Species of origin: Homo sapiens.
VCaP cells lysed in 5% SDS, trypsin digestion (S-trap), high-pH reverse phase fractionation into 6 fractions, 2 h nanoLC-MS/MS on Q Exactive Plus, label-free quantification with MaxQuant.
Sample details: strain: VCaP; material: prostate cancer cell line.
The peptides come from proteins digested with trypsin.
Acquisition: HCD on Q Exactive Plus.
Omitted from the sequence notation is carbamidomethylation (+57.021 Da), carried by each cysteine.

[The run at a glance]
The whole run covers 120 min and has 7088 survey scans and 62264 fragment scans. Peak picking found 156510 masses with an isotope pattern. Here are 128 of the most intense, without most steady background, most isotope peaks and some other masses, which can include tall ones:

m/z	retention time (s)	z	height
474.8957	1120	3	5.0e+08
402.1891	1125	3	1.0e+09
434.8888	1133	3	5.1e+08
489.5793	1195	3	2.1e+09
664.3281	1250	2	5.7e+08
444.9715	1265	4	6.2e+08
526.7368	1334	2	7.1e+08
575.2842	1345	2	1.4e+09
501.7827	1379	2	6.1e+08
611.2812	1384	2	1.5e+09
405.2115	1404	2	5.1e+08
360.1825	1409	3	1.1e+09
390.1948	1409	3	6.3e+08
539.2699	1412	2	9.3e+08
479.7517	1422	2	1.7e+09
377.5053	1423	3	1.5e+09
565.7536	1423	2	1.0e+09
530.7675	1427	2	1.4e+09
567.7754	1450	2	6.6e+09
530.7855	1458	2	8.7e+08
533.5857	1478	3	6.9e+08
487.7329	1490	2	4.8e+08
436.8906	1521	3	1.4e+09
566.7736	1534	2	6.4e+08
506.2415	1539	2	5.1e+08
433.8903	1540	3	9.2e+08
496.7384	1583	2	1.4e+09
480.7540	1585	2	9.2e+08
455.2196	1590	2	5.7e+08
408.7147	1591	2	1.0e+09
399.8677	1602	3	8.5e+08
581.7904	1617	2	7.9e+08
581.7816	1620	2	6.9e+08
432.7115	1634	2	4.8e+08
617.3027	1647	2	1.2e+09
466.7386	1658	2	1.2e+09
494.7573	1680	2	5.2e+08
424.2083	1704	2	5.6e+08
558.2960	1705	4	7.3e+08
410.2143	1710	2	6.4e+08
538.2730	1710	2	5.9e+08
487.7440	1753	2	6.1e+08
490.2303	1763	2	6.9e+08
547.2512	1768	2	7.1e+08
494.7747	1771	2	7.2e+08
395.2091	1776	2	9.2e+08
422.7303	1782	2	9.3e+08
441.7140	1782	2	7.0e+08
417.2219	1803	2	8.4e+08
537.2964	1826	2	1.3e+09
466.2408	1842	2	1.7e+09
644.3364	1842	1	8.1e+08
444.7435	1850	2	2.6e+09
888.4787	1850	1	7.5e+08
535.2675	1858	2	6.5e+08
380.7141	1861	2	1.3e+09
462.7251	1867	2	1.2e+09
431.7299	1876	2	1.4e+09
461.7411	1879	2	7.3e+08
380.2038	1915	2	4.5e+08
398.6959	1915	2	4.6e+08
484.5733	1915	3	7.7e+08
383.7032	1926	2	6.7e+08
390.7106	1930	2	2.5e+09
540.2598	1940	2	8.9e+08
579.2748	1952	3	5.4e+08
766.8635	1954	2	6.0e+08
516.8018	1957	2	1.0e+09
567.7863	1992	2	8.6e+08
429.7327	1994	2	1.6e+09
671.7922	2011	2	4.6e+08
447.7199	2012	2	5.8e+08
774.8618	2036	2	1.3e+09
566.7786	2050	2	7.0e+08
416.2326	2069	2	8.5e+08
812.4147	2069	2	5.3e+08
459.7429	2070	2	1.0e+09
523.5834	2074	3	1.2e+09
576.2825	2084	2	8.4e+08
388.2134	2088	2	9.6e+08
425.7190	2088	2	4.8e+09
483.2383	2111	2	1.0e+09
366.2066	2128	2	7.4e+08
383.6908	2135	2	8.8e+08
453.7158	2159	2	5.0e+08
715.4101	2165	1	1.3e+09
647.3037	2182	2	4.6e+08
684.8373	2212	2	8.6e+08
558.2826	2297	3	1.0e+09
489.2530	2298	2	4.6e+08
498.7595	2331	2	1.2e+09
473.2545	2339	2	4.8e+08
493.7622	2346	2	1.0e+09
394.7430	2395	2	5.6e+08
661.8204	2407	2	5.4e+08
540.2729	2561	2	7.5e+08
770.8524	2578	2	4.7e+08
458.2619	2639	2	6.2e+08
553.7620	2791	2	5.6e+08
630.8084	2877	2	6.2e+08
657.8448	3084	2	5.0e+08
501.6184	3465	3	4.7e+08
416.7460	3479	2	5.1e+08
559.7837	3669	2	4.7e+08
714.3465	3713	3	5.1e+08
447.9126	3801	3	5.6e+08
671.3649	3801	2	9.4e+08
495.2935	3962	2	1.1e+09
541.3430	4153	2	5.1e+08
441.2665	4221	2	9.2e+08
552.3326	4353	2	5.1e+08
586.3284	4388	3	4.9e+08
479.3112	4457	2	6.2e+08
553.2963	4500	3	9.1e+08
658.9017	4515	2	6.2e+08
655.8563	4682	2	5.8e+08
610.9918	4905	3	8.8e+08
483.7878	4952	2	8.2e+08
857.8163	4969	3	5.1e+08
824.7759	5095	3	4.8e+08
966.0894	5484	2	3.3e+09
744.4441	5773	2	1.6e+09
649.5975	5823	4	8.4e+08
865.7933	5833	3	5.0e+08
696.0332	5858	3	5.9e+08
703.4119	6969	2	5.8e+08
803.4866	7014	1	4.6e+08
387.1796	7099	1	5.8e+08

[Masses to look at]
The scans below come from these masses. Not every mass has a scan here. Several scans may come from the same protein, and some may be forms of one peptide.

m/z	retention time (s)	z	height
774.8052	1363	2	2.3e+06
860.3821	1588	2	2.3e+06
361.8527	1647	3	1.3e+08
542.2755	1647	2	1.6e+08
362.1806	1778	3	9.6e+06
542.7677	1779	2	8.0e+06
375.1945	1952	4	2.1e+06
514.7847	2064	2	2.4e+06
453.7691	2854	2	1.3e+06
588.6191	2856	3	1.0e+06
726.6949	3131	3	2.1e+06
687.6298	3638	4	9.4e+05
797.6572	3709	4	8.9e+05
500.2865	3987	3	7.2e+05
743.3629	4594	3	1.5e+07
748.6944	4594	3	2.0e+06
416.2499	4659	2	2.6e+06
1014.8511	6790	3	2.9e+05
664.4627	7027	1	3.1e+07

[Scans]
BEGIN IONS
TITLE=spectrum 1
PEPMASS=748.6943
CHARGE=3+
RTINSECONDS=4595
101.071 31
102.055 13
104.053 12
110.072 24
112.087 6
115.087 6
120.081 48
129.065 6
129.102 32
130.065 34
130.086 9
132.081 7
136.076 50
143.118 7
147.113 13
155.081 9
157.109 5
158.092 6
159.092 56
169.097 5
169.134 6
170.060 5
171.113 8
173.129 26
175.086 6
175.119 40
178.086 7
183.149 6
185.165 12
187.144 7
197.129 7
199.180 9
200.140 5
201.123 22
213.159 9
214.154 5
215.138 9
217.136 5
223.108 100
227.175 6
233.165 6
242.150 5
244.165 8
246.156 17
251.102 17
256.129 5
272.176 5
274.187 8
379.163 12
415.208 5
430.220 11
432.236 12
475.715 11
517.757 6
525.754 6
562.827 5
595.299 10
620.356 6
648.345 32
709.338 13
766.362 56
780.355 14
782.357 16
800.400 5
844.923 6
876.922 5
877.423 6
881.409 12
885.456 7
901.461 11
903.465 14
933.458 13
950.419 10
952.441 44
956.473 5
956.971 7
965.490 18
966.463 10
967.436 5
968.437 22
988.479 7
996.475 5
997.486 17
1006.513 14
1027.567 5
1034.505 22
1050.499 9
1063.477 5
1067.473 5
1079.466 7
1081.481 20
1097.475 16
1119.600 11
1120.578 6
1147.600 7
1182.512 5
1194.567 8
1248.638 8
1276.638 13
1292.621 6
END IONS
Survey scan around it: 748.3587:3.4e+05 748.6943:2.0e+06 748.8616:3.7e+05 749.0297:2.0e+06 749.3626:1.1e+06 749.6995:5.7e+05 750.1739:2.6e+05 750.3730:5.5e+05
Peak assignments:
  175.12 y1
  246.16 y2
  432.24 y3
  595.30 y4
  709.34 y5
  766.36 y6
  952.44 y7
  1081.48 y8
  1194.57 y9
  876.92 y14(2+)
  933.46 y15(2+)
  997.49 y16(2+)
  251.10 b2
  379.16 b3
  648.35 b5
  903.47 b8
  1050.50 b9
  525.75 b9(2+)
  1292.62 b11
  157.11 y1-H2O
  158.09 y1-NH3
  415.21 y3-NH3
  1063.48 y8-H2O
  901.46 y15-CH4SO(2+)
  965.49 y16-CH4SO(2+)
  988.48 y16-H2O(2+)
  885.46 b8-H2O
  223.11 a2
  155.08 int PG
  214.15 int QL-CO
  242.15 int QL
  256.13 int PGT
  101.07 Imm-Q
  102.06 Imm-E
  104.05 Imm-M
  112.09 Imm-R-NH3
  136.08 Imm-Y
  159.09 Imm-W
  877.42 y14(2+) 13C
Sequences that fit:
1) SYQLRPGTM[+15.9949]IEWGNYWAR | confident, 99%
From: Protein NipSnap homolog 2 (NIPSNAP2, O75323)

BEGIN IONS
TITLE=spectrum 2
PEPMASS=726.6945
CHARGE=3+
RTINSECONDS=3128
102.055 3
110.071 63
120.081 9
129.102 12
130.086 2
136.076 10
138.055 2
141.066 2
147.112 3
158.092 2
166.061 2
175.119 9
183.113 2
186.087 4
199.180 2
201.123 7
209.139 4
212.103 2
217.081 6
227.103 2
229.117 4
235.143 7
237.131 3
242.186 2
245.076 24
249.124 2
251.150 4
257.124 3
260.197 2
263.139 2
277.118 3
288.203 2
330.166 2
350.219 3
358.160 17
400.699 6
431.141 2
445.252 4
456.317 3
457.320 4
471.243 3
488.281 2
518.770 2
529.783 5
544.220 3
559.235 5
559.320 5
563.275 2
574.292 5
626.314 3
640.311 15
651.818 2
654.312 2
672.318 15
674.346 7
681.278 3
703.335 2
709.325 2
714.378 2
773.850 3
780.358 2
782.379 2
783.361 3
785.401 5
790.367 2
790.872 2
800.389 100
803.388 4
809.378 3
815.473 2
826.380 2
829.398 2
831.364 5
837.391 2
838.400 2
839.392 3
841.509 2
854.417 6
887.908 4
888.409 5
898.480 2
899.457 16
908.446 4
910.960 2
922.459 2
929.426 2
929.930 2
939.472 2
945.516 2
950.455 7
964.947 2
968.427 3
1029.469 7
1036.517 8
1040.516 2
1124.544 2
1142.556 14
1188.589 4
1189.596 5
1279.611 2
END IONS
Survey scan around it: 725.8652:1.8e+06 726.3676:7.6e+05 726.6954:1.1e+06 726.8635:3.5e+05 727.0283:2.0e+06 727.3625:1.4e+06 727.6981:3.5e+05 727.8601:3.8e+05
Peak assignments:
  175.12 y1
  445.25 y4
  574.29 y5
  703.34 y6
  800.39 y7
  400.70 y7(2+)
  899.46 y8
  1036.52 y9
  790.37 y14(2+)
  854.42 y15(2+)
  910.96 y16(2+)
  245.08 b2
  358.16 b3
  471.24 b4
  829.40 b7
  1029.47 b9
  1142.56 b10
  1279.61 b11
  640.31 b11(2+)
  158.09 y1-NH3
  782.38 y7-H2O
  783.36 y7-NH3
  1124.54 b10-H2O
  217.08 a2
  330.17 a3
  227.10 int PE
  242.19 int IK
  251.15 int IH
  350.22 int IHV
  431.14 int DDAE
  102.06 Imm-E
  110.07 Imm-H
  790.87 y14(2+) 13C
Sequences that fit:
1) DELIKDDAEIHVPEEQAAR | confident, 99%
From: DENN domain-containing protein 4C (DENND4C, Q5VZ89)

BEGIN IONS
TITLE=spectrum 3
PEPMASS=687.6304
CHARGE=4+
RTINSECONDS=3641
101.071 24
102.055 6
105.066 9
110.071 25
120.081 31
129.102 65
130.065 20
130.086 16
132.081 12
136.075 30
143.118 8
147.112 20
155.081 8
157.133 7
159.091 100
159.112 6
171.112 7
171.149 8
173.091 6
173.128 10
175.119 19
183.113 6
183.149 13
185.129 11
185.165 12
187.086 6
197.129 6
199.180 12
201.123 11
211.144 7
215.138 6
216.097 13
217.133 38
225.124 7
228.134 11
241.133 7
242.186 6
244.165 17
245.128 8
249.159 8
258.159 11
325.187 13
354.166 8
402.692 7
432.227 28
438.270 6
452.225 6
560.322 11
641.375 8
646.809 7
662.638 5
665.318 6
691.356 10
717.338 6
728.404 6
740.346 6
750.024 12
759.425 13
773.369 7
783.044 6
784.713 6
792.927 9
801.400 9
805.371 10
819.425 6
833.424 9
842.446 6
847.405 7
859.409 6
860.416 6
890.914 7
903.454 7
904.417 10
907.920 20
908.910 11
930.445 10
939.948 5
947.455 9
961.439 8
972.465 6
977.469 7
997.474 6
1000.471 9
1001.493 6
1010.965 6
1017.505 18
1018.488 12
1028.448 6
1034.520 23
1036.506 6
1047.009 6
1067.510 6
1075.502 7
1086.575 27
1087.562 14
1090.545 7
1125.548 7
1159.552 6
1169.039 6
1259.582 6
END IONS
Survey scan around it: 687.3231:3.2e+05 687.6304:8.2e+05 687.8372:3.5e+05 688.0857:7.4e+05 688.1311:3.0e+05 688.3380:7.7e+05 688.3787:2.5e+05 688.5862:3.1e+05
Peak assignments:
  147.11 y1
  432.23 y4
  560.32 y5
  691.36 y6
  819.43 y7
  792.93 y14(2+)
  216.10 b2
  1034.52 b9
  129.10 y1-H2O
  130.09 y1-NH3
  930.45 y8-NH3
  805.37 b7-NH3
  402.69 b7-H2O(2+)
  903.45 b8-H2O
  904.42 b8-NH3
  452.23 b8-H2O(2+)
  1017.51 b9-NH3
  101.07 a1
  325.19 int PIN
  438.27 int PINL
  110.07 Imm-H
Sequences that fit:
1) QSIQHNNVLKPINLLSQQMKPGMK as its M+1 isotope | likely, 80%
From: DENN domain-containing protein 4C (DENND4C, Q5VZ89), if the peptide is right

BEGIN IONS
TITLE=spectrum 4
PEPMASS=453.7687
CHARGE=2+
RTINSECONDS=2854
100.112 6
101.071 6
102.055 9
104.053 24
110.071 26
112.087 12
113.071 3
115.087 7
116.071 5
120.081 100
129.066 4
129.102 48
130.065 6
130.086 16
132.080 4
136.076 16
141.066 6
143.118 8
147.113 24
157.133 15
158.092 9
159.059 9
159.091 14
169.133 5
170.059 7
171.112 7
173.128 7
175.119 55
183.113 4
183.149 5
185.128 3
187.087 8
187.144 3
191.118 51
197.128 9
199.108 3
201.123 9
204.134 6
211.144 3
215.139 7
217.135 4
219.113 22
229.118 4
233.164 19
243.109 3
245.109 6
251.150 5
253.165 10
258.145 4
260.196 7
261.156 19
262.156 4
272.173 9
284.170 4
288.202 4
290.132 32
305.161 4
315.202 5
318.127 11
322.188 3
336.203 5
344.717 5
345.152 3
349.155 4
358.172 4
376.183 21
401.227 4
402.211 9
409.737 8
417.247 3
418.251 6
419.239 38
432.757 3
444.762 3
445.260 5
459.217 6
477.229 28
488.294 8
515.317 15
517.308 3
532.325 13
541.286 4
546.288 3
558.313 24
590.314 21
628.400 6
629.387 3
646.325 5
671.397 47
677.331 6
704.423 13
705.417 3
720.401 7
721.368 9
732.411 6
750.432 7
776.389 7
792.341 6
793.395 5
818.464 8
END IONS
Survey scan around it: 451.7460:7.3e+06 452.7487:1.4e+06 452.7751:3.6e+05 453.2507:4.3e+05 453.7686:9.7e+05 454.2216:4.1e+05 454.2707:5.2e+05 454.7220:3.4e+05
Peak assignments:
  175.12 y1
  322.19 y2
  419.24 y3
  344.72 y5(2+)
  418.25 y6(2+)
  219.11 b2
  488.29 b4
  732.41 b6
  158.09 y1-NH3
  305.16 y2-NH3
  401.23 y3-H2O
  402.21 y3-NH3
  558.31 y4-NH3
  671.40 y5-NH3
  336.20 y5-NH3(2+)
  818.46 y6-NH3
  409.74 y6-NH3(2+)
  284.17 b5-H2O(2+)
  191.12 a2
  704.42 a6
  444.76 p-H2O(2+)
  445.26 p-NH3(2+)
  112.09 Imm-R-NH3
  120.08 Imm-F
Sequences that fit:
1) AFIRPFR | confident, 98%
From: Plasmanylethanolamine desaturase 1 (PEDS1, A5PLL7)

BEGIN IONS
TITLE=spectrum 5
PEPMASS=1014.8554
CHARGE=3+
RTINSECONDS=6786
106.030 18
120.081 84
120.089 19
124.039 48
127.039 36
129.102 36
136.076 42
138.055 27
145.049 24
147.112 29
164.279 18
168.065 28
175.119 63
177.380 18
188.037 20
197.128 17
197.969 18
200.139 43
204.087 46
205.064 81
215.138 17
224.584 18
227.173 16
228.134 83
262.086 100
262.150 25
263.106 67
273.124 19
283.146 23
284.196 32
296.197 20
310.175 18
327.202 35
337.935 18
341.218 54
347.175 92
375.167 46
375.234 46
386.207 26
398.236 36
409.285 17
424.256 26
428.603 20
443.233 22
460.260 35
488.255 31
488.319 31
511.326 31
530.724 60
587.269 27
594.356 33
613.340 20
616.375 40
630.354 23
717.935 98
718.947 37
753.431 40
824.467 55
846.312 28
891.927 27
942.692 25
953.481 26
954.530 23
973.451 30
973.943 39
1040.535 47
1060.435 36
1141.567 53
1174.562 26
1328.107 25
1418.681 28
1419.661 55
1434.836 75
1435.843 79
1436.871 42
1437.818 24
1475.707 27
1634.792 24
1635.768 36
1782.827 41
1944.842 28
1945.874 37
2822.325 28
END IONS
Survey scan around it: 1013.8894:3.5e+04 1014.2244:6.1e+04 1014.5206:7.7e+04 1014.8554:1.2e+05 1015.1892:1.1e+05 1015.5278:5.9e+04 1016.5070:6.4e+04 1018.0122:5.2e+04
Peak assignments:
  175.12 y1
  262.15 y2
  375.23 y3
  488.32 y4
  616.38 y5
  753.43 y6
  824.47 y7
  1040.54 y9
  1419.66 y12
  1635.77 y14
  1782.83 y15
  891.93 y15(2+)
  1945.87 y16
  973.45 y16(2+)
  205.06 b2
  262.09 b3
  375.17 b4
  488.26 b5
  424.26 b5-CH4SO
  594.36 b7-CH4SO
  347.18 a4
  460.26 a5
  284.20 int GIL
  327.20 int NLV
  341.22 int LIN
  398.24 int GLIN
  120.08 Imm-F
  136.08 Imm-Y
Sequences that fit:
1) GM[+15.9949]GILGLINLVYFSEN[+0.9840]YTSEAHQILSR | likely, 80%
From: ELMO domain-containing protein 2 (ELMOD2, Q8IZ81), if the peptide is right

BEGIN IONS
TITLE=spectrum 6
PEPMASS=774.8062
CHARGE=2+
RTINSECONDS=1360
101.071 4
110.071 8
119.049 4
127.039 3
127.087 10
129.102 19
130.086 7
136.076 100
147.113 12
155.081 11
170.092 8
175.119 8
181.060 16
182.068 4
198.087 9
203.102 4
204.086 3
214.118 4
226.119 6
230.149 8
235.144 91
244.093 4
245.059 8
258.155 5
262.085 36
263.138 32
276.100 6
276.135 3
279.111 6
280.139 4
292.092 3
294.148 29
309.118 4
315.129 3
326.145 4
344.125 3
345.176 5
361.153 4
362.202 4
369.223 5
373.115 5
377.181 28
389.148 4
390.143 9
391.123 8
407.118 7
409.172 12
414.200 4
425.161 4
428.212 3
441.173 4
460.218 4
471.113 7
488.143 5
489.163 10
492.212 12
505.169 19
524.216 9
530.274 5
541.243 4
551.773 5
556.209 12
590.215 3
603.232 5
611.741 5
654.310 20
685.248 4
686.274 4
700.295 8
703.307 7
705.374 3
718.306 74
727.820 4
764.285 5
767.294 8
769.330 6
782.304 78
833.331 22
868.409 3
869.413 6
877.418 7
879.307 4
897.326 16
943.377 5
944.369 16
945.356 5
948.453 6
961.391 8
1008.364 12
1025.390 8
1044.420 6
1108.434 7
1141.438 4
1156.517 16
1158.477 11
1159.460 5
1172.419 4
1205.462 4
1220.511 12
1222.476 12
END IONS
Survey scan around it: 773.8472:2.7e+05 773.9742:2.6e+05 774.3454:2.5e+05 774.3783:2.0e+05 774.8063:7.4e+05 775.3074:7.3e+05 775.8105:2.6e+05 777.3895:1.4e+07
Peak assignments:
  175.12 y1
  377.18 y3
  524.22 y4
  1158.48 y9
  391.12 b3
  897.33 b7
  1025.39 b8
  1172.42 b9
  1141.44 y9-NH3
  373.12 b3-H2O
  1008.36 b8-NH3
  1108.43 b9-CH4SO
  203.10 a2
  101.07 Imm-Q
Sequences that fit:
1) ETCFDMLQM[+15.9949]DSR | likely, 70%
2) ETCFDM[+15.9949]LQMDSR | unlikely, 5%
From: Probable G-protein coupled receptor 132 (GPR132, Q9UNW8), if the peptide is right

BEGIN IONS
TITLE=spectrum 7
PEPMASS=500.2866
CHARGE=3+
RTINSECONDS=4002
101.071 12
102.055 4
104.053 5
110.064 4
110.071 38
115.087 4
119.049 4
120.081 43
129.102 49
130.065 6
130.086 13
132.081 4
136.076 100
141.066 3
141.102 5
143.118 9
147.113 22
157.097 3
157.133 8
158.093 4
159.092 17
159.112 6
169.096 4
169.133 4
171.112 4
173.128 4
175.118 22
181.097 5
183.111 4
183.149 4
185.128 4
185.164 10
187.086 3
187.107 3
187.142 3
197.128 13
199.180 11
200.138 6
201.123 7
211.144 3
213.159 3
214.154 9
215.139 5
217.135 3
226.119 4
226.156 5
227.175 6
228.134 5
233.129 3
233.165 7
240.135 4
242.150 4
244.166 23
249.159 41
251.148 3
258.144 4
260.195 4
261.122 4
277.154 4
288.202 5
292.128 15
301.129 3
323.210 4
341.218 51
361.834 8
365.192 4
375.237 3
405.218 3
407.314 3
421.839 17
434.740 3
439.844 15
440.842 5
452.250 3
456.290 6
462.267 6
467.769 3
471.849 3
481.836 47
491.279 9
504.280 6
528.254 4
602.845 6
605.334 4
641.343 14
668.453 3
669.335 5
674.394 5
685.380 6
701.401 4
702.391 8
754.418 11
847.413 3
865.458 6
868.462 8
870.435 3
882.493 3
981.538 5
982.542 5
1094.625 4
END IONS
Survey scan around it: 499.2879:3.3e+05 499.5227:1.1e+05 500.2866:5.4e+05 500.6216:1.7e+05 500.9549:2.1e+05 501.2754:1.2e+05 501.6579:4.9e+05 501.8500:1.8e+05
Peak assignments:
  147.11 y1
  244.17 y2
  341.22 y3
  171.11 y3(2+)
  504.28 y4
  641.34 y5
  754.42 y6
  868.46 y7
  434.74 y7(2+)
  981.54 y8
  491.28 y8(2+)
  1094.63 y9
  277.15 b2
  405.22 b3
  129.10 y1-H2O
  130.09 y1-NH3
  226.16 y2-H2O
  323.21 y3-H2O
  249.16 a2
  365.19 int NLH
  528.25 int NLHY
  101.07 Imm-Q
  110.07 Imm-H
  136.08 Imm-Y
  982.54 y8 13C
Sequences that fit:
1) LYQLLNLHYPPK | confident, 99%
From: Pescadillo homolog (PES1, O00541)

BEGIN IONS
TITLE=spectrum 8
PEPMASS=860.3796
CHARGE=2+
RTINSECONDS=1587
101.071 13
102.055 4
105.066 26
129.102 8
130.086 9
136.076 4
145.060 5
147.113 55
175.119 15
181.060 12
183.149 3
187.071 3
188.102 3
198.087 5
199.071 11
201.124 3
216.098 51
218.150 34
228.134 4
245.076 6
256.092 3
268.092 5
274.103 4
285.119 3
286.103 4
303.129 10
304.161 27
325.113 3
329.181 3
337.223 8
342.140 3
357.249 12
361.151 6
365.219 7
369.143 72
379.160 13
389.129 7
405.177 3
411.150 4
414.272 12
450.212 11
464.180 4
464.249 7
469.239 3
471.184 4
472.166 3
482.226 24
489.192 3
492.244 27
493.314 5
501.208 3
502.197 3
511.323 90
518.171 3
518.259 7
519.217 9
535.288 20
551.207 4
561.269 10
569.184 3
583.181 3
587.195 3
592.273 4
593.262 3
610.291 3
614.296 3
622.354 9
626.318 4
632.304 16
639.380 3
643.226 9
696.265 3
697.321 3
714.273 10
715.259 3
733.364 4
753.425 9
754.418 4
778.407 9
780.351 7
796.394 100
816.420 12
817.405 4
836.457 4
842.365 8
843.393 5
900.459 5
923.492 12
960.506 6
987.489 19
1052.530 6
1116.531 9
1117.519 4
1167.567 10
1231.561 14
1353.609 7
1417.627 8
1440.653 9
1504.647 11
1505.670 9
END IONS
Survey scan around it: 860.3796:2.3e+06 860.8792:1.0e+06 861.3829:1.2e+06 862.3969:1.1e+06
Peak assignments:
  147.11 y1
  357.25 y3
  414.27 y4
  511.32 y5
  639.38 y6
  753.43 y7
  900.46 y8
  987.49 y9
  1116.53 y10
  1231.56 y11
  1417.63 y13
  1504.65 y14
  216.10 b2
  303.13 b3
  489.19 b5
  129.10 y1-H2O
  130.09 y1-NH3
  622.35 y6-NH3
  836.46 y8-CH4SO
  923.49 y9-CH4SO
  1052.53 y10-CH4SO
  1167.57 y11-CH4SO
  1440.65 y14-CH4SO
  198.09 b2-H2O
  199.07 b2-NH3
  285.12 b3-H2O
  286.10 b3-NH3
  342.14 b4-H2O
  471.18 b5-H2O
  472.17 b5-NH3
  587.20 b6-NH3
  188.10 a2
  256.09 int SGE-H2O
  274.10 int SGE
  365.22 int PGPI
  389.13 int SGED
  101.07 Imm-Q
  102.06 Imm-E
Sequences that fit:
1) SQSGEDESM[+15.9949]NQPGPIK | confident, 99%
From: Peroxisomal ATPase PEX1 (PEX1, O43933)

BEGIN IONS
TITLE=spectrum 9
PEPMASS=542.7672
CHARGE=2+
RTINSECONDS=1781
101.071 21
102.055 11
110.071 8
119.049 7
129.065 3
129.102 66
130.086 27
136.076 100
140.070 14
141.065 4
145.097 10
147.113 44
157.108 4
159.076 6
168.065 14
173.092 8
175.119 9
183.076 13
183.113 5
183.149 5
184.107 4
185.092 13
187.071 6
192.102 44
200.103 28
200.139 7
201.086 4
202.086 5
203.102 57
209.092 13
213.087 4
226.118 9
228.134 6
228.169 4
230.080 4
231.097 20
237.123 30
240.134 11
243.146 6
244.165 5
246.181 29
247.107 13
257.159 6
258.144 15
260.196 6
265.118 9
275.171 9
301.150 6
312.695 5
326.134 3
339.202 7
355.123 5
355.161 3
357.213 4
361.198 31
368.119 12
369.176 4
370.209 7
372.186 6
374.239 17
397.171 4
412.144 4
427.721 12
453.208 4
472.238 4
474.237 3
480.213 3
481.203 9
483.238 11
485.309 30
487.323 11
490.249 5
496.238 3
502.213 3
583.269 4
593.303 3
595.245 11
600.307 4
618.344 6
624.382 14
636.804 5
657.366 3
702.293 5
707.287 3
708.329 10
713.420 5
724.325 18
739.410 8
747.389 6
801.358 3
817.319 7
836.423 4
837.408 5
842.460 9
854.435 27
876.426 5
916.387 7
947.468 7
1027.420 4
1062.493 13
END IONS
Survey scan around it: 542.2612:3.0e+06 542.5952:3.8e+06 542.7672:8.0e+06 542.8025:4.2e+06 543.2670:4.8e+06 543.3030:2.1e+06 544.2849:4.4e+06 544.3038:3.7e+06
Peak assignments:
  147.11 y1
  260.20 y2
  374.24 y3
  487.32 y4
  244.17 y4(2+)
  624.38 y5
  312.70 y5(2+)
  739.41 y6
  370.21 y6(2+)
  854.44 y7
  427.72 y7(2+)
  231.10 b2
  129.10 y1-H2O
  130.09 y1-NH3
  357.21 y3-NH3
  836.42 y7-H2O
  837.41 y7-NH3
  483.24 y8-H2O(2+)
  213.09 b2-H2O
  203.10 a2
  368.12 int N[+0.9840]DH
  481.20 int N[+0.9840]DHI
  102.06 Imm-E
  110.07 Imm-H
Sequences that fit:
1) TEN[+0.9840]DHINLK | confident, 99%
From: Small ubiquitin-related modifier 3 (SUMO3, P55854)

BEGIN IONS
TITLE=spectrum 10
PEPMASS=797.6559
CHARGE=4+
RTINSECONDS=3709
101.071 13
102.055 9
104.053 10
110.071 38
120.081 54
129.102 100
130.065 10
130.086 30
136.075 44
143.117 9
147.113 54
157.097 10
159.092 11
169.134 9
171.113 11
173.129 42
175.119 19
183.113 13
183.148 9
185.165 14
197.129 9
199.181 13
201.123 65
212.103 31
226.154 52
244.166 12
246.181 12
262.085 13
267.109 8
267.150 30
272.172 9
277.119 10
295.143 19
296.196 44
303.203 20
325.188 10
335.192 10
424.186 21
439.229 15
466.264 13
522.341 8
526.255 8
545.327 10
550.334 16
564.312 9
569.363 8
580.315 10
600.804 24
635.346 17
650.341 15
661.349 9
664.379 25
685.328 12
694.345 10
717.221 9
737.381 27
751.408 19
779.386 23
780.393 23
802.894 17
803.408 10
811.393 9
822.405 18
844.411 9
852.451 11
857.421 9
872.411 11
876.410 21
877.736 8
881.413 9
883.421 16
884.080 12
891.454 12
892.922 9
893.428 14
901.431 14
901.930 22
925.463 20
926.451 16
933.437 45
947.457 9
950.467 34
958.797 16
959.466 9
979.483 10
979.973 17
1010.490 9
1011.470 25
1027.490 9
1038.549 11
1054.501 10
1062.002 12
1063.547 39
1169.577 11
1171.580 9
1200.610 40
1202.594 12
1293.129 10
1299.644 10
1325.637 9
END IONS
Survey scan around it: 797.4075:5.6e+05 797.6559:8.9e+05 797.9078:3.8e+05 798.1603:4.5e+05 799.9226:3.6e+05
Peak assignments:
  147.11 y1
  246.18 y2
  303.20 y3
  466.26 y4
  580.32 y5
  694.35 y6
  822.41 y7
  950.47 y8
  1063.55 y9
  1200.61 y10
  600.80 y10(2+)
  650.34 y11(2+)
  737.38 y13(2+)
  802.89 y14(2+)
  876.41 y15(2+)
  933.44 y16(2+)
  1011.47 y18(2+)
  1062.00 y19(2+)
  883.42 y24(3+)
  201.12 b2
  129.10 y1-H2O
  130.09 y1-NH3
  844.41 y15-CH4SO(2+)
  901.43 y16-CH4SO(2+)
  979.48 y18-CH4SO(2+)
  183.11 b2-H2O
  296.20 b3-H2O
  173.13 a2
  157.10 int GV
  212.10 int PN
  226.15 int PK
  262.09 int NM[+15.9949]
  325.19 int PNL
  439.23 int PNLN
  550.33 int PKPNL
  664.38 int PKPNLN
  101.07 Imm-Q
  104.05 Imm-M
  110.07 Imm-H
  136.08 Imm-Y
  901.93 y16-CH4SO(2+) 13C
Sequences that fit:
1) LSIPKPNLNSTGVNM[+15.9949]MSSVHLQQNNYGVK as its M+1 isotope | possible, 50%
2) LSIPKPNLN[+0.9840]STGVNM[+15.9949]MSSVHLQQNNYGVK | unlikely, 30%
3) LSIPKPN[+0.9840]LNSTGVNM[+15.9949]MSSVHLQQNNYGVK | unlikely, 15%
4) LSIPKPNLNSTGVNMM[+15.9949]SSVHLQQNNYGVK as its M+1 isotope | unlikely, 5%
From: Activity-dependent neuroprotector homeobox protein (ADNP, Q9H2P0)

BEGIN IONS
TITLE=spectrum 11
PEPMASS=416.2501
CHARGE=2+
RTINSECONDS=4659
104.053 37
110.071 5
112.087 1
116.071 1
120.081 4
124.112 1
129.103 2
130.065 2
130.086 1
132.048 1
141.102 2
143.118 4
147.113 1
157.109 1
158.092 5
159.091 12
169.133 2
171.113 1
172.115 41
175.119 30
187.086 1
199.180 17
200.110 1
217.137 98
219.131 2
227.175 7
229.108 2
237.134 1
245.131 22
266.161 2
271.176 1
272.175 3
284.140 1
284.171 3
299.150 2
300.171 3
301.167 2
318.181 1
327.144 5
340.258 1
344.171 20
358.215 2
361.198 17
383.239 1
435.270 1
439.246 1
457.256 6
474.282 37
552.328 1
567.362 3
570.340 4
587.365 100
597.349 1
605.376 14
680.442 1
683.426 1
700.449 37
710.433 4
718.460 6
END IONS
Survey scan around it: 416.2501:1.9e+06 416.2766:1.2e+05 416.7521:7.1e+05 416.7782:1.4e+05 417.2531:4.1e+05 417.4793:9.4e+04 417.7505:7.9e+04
Peak assignments:
  147.11 y1
  587.37 y5
  700.45 y6
  245.13 b2
  129.10 y1-H2O
  130.09 y1-NH3
  570.34 y5-NH3
  683.43 y6-NH3
  217.14 a2
  104.05 Imm-M
  112.09 Imm-R-NH3
Sequences that fit:
1) MLRGNLK | unlikely, 25%
2) GRSRLSR | unlikely, 10%
From: Paraspeckle component 1 (PSPC1, Q8WXF1), if the peptide is right

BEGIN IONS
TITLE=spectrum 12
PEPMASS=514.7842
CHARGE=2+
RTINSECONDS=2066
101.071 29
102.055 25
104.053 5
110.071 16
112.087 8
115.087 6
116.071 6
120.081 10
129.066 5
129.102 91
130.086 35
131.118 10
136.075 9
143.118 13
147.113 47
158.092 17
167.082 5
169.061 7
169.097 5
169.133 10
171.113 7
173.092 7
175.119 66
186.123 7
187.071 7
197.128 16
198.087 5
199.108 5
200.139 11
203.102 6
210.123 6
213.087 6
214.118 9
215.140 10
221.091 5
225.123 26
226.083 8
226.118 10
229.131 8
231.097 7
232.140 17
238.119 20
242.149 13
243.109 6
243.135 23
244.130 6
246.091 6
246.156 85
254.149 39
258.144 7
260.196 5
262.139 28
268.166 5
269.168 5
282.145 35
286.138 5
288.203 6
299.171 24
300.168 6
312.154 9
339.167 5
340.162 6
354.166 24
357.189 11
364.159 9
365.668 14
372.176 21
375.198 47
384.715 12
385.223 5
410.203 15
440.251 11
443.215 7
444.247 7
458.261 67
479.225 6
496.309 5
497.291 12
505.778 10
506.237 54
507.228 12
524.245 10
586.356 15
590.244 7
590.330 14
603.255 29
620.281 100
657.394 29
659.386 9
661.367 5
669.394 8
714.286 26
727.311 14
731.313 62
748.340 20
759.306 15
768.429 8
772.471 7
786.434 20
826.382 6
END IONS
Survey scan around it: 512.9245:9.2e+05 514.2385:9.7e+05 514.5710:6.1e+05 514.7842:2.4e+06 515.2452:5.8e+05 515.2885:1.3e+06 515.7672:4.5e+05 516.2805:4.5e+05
Peak assignments:
  147.11 y1
  262.14 y2
  458.26 y4
  586.36 y5
  657.39 y6
  786.43 y7
  444.25 y8(2+)
  243.14 b2
  372.18 b3
  443.22 b4
  129.10 y1-H2O
  130.09 y1-NH3
  244.13 y2-H2O
  440.25 y4-H2O
  768.43 y7-H2O
  384.72 y7-H2O(2+)
  225.12 b2-H2O
  354.17 b3-H2O
  215.14 a2
  505.78 p-H2O(2+)
  312.15 int PVD
  102.06 Imm-E
Sequences that fit:
1) [+27.9949]-LTEAKPVDK | probable, 90%
From: Large ribosomal subunit protein bL12m (MRPL12, P52815)

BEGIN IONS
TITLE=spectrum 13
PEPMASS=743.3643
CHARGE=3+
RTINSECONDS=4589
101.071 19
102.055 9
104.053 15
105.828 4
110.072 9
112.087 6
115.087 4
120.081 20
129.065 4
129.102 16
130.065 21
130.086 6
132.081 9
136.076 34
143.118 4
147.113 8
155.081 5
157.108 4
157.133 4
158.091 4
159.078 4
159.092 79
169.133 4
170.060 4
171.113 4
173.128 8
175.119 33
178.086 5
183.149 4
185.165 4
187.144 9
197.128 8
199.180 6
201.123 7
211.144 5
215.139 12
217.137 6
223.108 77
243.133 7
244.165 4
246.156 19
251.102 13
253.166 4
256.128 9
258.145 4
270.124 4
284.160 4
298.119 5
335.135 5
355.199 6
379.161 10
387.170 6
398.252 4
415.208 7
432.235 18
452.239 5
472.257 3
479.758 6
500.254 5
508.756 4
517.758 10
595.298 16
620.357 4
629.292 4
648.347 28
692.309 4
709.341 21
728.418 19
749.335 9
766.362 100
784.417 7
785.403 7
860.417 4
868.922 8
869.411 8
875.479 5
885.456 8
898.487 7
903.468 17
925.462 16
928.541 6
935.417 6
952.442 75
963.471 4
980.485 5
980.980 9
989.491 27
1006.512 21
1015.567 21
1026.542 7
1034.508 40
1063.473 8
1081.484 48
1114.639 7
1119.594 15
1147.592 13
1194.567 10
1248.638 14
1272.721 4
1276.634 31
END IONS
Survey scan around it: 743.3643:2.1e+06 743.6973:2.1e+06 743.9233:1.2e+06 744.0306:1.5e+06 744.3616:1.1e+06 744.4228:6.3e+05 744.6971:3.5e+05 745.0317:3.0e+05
Against scan 1, this peptide measures about 15.99 Da lighter. Recurring here: scan 1's y2, y3, y4, y5, y6, y7, y8 and y9. Shifted by that mass, divided by the ion's charge: scan 1's b9 to 1034.51, b9(2+) to 517.76, b11 to 1276.63, y14(2+) to 868.92, y15(2+) to 925.46.
Peak assignments:
  175.12 y1
  246.16 y2
  432.24 y3
  595.30 y4
  709.34 y5
  766.36 y6
  952.44 y7
  1081.48 y8
  1194.57 y9
  868.92 y14(2+)
  925.46 y15(2+)
  989.49 y16(2+)
  251.10 b2
  379.16 b3
  648.35 b5
  903.47 b8
  452.24 b8(2+)
  1034.51 b9
  517.76 b9(2+)
  1147.59 b10
  1276.63 b11
  157.11 y1-H2O
  158.09 y1-NH3
  415.21 y3-NH3
  692.31 y5-NH3
  749.34 y6-NH3
  935.42 y7-NH3
  1063.47 y8-H2O
  980.49 y16-H2O(2+)
  980.98 y16-NH3(2+)
  784.42 b7-H2O
  885.46 b8-H2O
  508.76 b9-H2O(2+)
  223.11 a2
  1006.51 a9
  1119.59 a10
  1248.64 a11
  155.08 int PG
  159.08 int GT
  215.14 int IE-CO
  243.13 int IE
  256.13 int PGT
  335.14 int GNY
  387.17 int PGTM
  398.25 int QLR
  500.25 int PGTMI
  629.29 int PGTMIE
  101.07 Imm-Q
  102.06 Imm-E
  104.05 Imm-M
  112.09 Imm-R-NH3
  136.08 Imm-Y
  159.09 Imm-W
Sequences that fit:
1) SYQLRPGTMIEWGNYWAR | confident, 99%
From: Protein NipSnap homolog 2 (NIPSNAP2, O75323)

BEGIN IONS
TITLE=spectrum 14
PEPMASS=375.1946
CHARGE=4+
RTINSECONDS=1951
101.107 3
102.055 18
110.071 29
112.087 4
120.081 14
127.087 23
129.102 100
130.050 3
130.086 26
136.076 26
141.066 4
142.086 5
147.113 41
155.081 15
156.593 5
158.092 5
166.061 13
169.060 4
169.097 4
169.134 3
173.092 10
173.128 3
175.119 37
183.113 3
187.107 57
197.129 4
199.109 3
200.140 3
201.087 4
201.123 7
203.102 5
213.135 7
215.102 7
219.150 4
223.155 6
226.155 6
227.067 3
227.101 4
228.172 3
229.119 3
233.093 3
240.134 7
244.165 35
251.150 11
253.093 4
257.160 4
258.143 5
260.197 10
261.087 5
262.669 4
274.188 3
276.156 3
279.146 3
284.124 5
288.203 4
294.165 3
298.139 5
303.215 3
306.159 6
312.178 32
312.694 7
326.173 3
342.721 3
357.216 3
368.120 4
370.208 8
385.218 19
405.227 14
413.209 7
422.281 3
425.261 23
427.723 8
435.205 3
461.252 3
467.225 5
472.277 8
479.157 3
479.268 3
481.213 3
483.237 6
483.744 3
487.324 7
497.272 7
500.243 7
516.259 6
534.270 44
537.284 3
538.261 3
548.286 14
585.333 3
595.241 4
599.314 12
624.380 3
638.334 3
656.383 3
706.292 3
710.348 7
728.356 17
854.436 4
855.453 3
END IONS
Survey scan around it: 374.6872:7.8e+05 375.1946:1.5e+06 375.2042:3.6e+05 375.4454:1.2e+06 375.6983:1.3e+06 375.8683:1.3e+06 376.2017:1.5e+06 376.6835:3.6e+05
Against scan 9, the neutral mass is about 413.23 Da heavier. Shared peaks include that scan's y2, y4, y4(2+), y5, y5(2+), y6(2+), y7 and y7(2+).
Peak assignments:
  147.11 y1
  260.20 y2
  487.32 y4
  244.17 y4(2+)
  624.38 y5
  312.69 y5(2+)
  370.21 y6(2+)
  854.44 y7
  427.72 y7(2+)
  258.14 b5(2+)
  129.10 y1-H2O
  130.09 y1-NH3
  357.22 y3-NH3
  483.24 y8-H2O(2+)
  169.06 b2-H2O
  199.11 b4-NH3(2+)
  497.27 b5-H2O
  102.06 a1
  368.12 int N[+0.9840]DH
  101.11 Imm-K
  110.07 Imm-H
Sequences that fit:
1) EGVKTEN[+0.9840]DHINLK | confident, 99%
From: Small ubiquitin-related modifier 3 (SUMO3, P55854)

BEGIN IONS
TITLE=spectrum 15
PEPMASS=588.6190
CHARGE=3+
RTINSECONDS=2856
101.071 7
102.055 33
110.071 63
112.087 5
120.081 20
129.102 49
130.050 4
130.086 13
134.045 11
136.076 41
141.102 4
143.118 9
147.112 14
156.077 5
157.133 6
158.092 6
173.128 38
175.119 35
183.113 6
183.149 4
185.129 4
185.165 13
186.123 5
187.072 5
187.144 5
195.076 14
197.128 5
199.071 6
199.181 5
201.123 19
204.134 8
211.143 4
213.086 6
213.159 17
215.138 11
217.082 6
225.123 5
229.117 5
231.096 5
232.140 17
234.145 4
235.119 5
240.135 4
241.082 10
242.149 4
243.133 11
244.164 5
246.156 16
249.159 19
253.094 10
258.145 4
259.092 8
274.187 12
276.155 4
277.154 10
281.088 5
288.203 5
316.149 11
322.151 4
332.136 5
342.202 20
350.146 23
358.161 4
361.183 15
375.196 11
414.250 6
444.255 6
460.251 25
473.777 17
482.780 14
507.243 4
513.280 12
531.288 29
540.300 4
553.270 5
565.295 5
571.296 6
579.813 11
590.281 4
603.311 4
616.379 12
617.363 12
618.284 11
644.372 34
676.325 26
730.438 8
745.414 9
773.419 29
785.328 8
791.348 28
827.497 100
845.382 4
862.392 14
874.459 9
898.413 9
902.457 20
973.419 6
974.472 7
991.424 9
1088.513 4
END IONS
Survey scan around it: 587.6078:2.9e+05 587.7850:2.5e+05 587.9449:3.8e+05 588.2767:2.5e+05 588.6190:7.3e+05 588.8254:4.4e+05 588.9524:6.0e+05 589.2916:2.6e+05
Peak assignments:
  175.12 y1
  232.14 y2
  361.18 y3
  460.25 y4
  676.33 y6
  791.35 y7
  862.39 y8
  991.42 y9
  444.26 b4
  531.29 b5
  644.37 b6
  773.42 b7
  902.46 b8
  1088.51 b10
  158.09 y1-NH3
  973.42 y9-H2O
  513.28 b5-H2O
  616.38 a6
  874.46 a8
  316.15 int SEV
  358.16 int EVE
  102.06 Imm-E
  112.09 Imm-R-NH3
Sequences that fit:
1) RSSLSLEEADSEVEGR | confident, 99%
From: Uncharacterized protein C9orf152 (C9orf152, Q5JTZ5)

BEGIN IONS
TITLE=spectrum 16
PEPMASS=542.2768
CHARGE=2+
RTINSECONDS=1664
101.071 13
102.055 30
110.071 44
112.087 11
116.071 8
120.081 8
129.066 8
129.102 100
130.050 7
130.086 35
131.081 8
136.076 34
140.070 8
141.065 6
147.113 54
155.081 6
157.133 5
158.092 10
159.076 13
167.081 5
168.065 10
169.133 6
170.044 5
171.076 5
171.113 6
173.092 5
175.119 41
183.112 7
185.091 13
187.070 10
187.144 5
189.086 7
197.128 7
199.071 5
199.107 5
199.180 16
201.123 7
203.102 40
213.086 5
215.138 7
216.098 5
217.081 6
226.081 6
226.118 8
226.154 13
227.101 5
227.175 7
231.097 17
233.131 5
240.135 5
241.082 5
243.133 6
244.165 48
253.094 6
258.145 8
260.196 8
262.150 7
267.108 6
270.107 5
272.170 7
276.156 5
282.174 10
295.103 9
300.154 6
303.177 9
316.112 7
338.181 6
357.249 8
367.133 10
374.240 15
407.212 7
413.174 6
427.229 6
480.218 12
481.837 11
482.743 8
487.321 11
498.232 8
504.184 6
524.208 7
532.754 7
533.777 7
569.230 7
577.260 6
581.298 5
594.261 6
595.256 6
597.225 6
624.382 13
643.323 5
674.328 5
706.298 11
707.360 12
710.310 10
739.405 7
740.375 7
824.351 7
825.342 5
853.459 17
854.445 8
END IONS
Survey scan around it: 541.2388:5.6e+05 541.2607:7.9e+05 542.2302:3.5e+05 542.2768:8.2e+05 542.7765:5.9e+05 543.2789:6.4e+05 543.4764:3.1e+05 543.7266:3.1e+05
Against scan 9, this peptide measures about 0.98 Da lighter. Shared peaks include that scan's b2, y1, y2, y3, y4, y4(2+), y5 and y6. Shifted by that mass, divided by the ion's charge: that scan's y7 to 853.46, y7(2+) to 427.23.
Peak assignments:
  147.11 y1
  260.20 y2
  374.24 y3
  487.32 y4
  244.17 y4(2+)
  624.38 y5
  739.41 y6
  853.46 y7
  427.23 y7(2+)
  231.10 b2
  597.23 b5
  710.31 b6
  824.35 b7
  129.10 y1-H2O
  130.09 y1-NH3
  482.74 y8-H2O(2+)
  213.09 b2-H2O
  203.10 a2
  569.23 a5
  367.13 int NDH
  480.22 int NDHI
  102.06 Imm-E
  110.07 Imm-H
Sequences that fit:
1) TENDHINLK | confident, 99%
From: Small ubiquitin-related modifier 3 (SUMO3, P55854)

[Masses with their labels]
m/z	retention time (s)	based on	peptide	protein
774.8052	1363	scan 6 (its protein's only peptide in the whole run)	ETCFDMLQM[+15.9949]DSR (uncertain)	GPR132, if the peptide is right (rests on one peptide)
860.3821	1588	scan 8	SQSGEDESM[+15.9949]NQPGPIK	PEX1
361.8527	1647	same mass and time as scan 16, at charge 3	TENDHINLK	SUMO3
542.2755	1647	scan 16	TENDHINLK	SUMO3
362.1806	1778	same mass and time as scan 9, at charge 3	TEN[+0.9840]DHINLK	SUMO3
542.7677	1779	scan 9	TEN[+0.9840]DHINLK	SUMO3
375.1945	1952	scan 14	EGVKTEN[+0.9840]DHINLK	SUMO3
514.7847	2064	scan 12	[+27.9949]-LTEAKPVDK	MRPL12
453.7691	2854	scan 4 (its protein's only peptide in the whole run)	AFIRPFR	PEDS1 (rests on one peptide)
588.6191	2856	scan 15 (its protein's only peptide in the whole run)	RSSLSLEEADSEVEGR	C9orf152 (rests on one peptide)
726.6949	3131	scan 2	DELIKDDAEIHVPEEQAAR	DENND4C
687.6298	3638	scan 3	QSIQHNNVLKPINLLSQQMKPGMK as its M+1 isotope (uncertain)	DENND4C, if the peptide is right
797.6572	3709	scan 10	LSIPKPNLNSTGVNM[+15.9949]MSSVHLQQNNYGVK as its M+1 isotope (modification uncertain)	ADNP
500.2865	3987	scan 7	LYQLLNLHYPPK	PES1
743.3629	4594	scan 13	SYQLRPGTMIEWGNYWAR	NIPSNAP2
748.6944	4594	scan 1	SYQLRPGTM[+15.9949]IEWGNYWAR	NIPSNAP2
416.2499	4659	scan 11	MLRGNLK (only a guess)	PSPC1, if the peptide is right
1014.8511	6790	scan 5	GM[+15.9949]GILGLINLVYFSEN[+0.9840]YTSEAHQILSR (uncertain)	ELMOD2, if the peptide is right
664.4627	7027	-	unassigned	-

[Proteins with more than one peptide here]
- Scans 9, 14 and 16: 2 peptides of Small ubiquitin-related modifier 3 (SUMO3, P55854). These scans cover residues 8-20 of its 103 residues.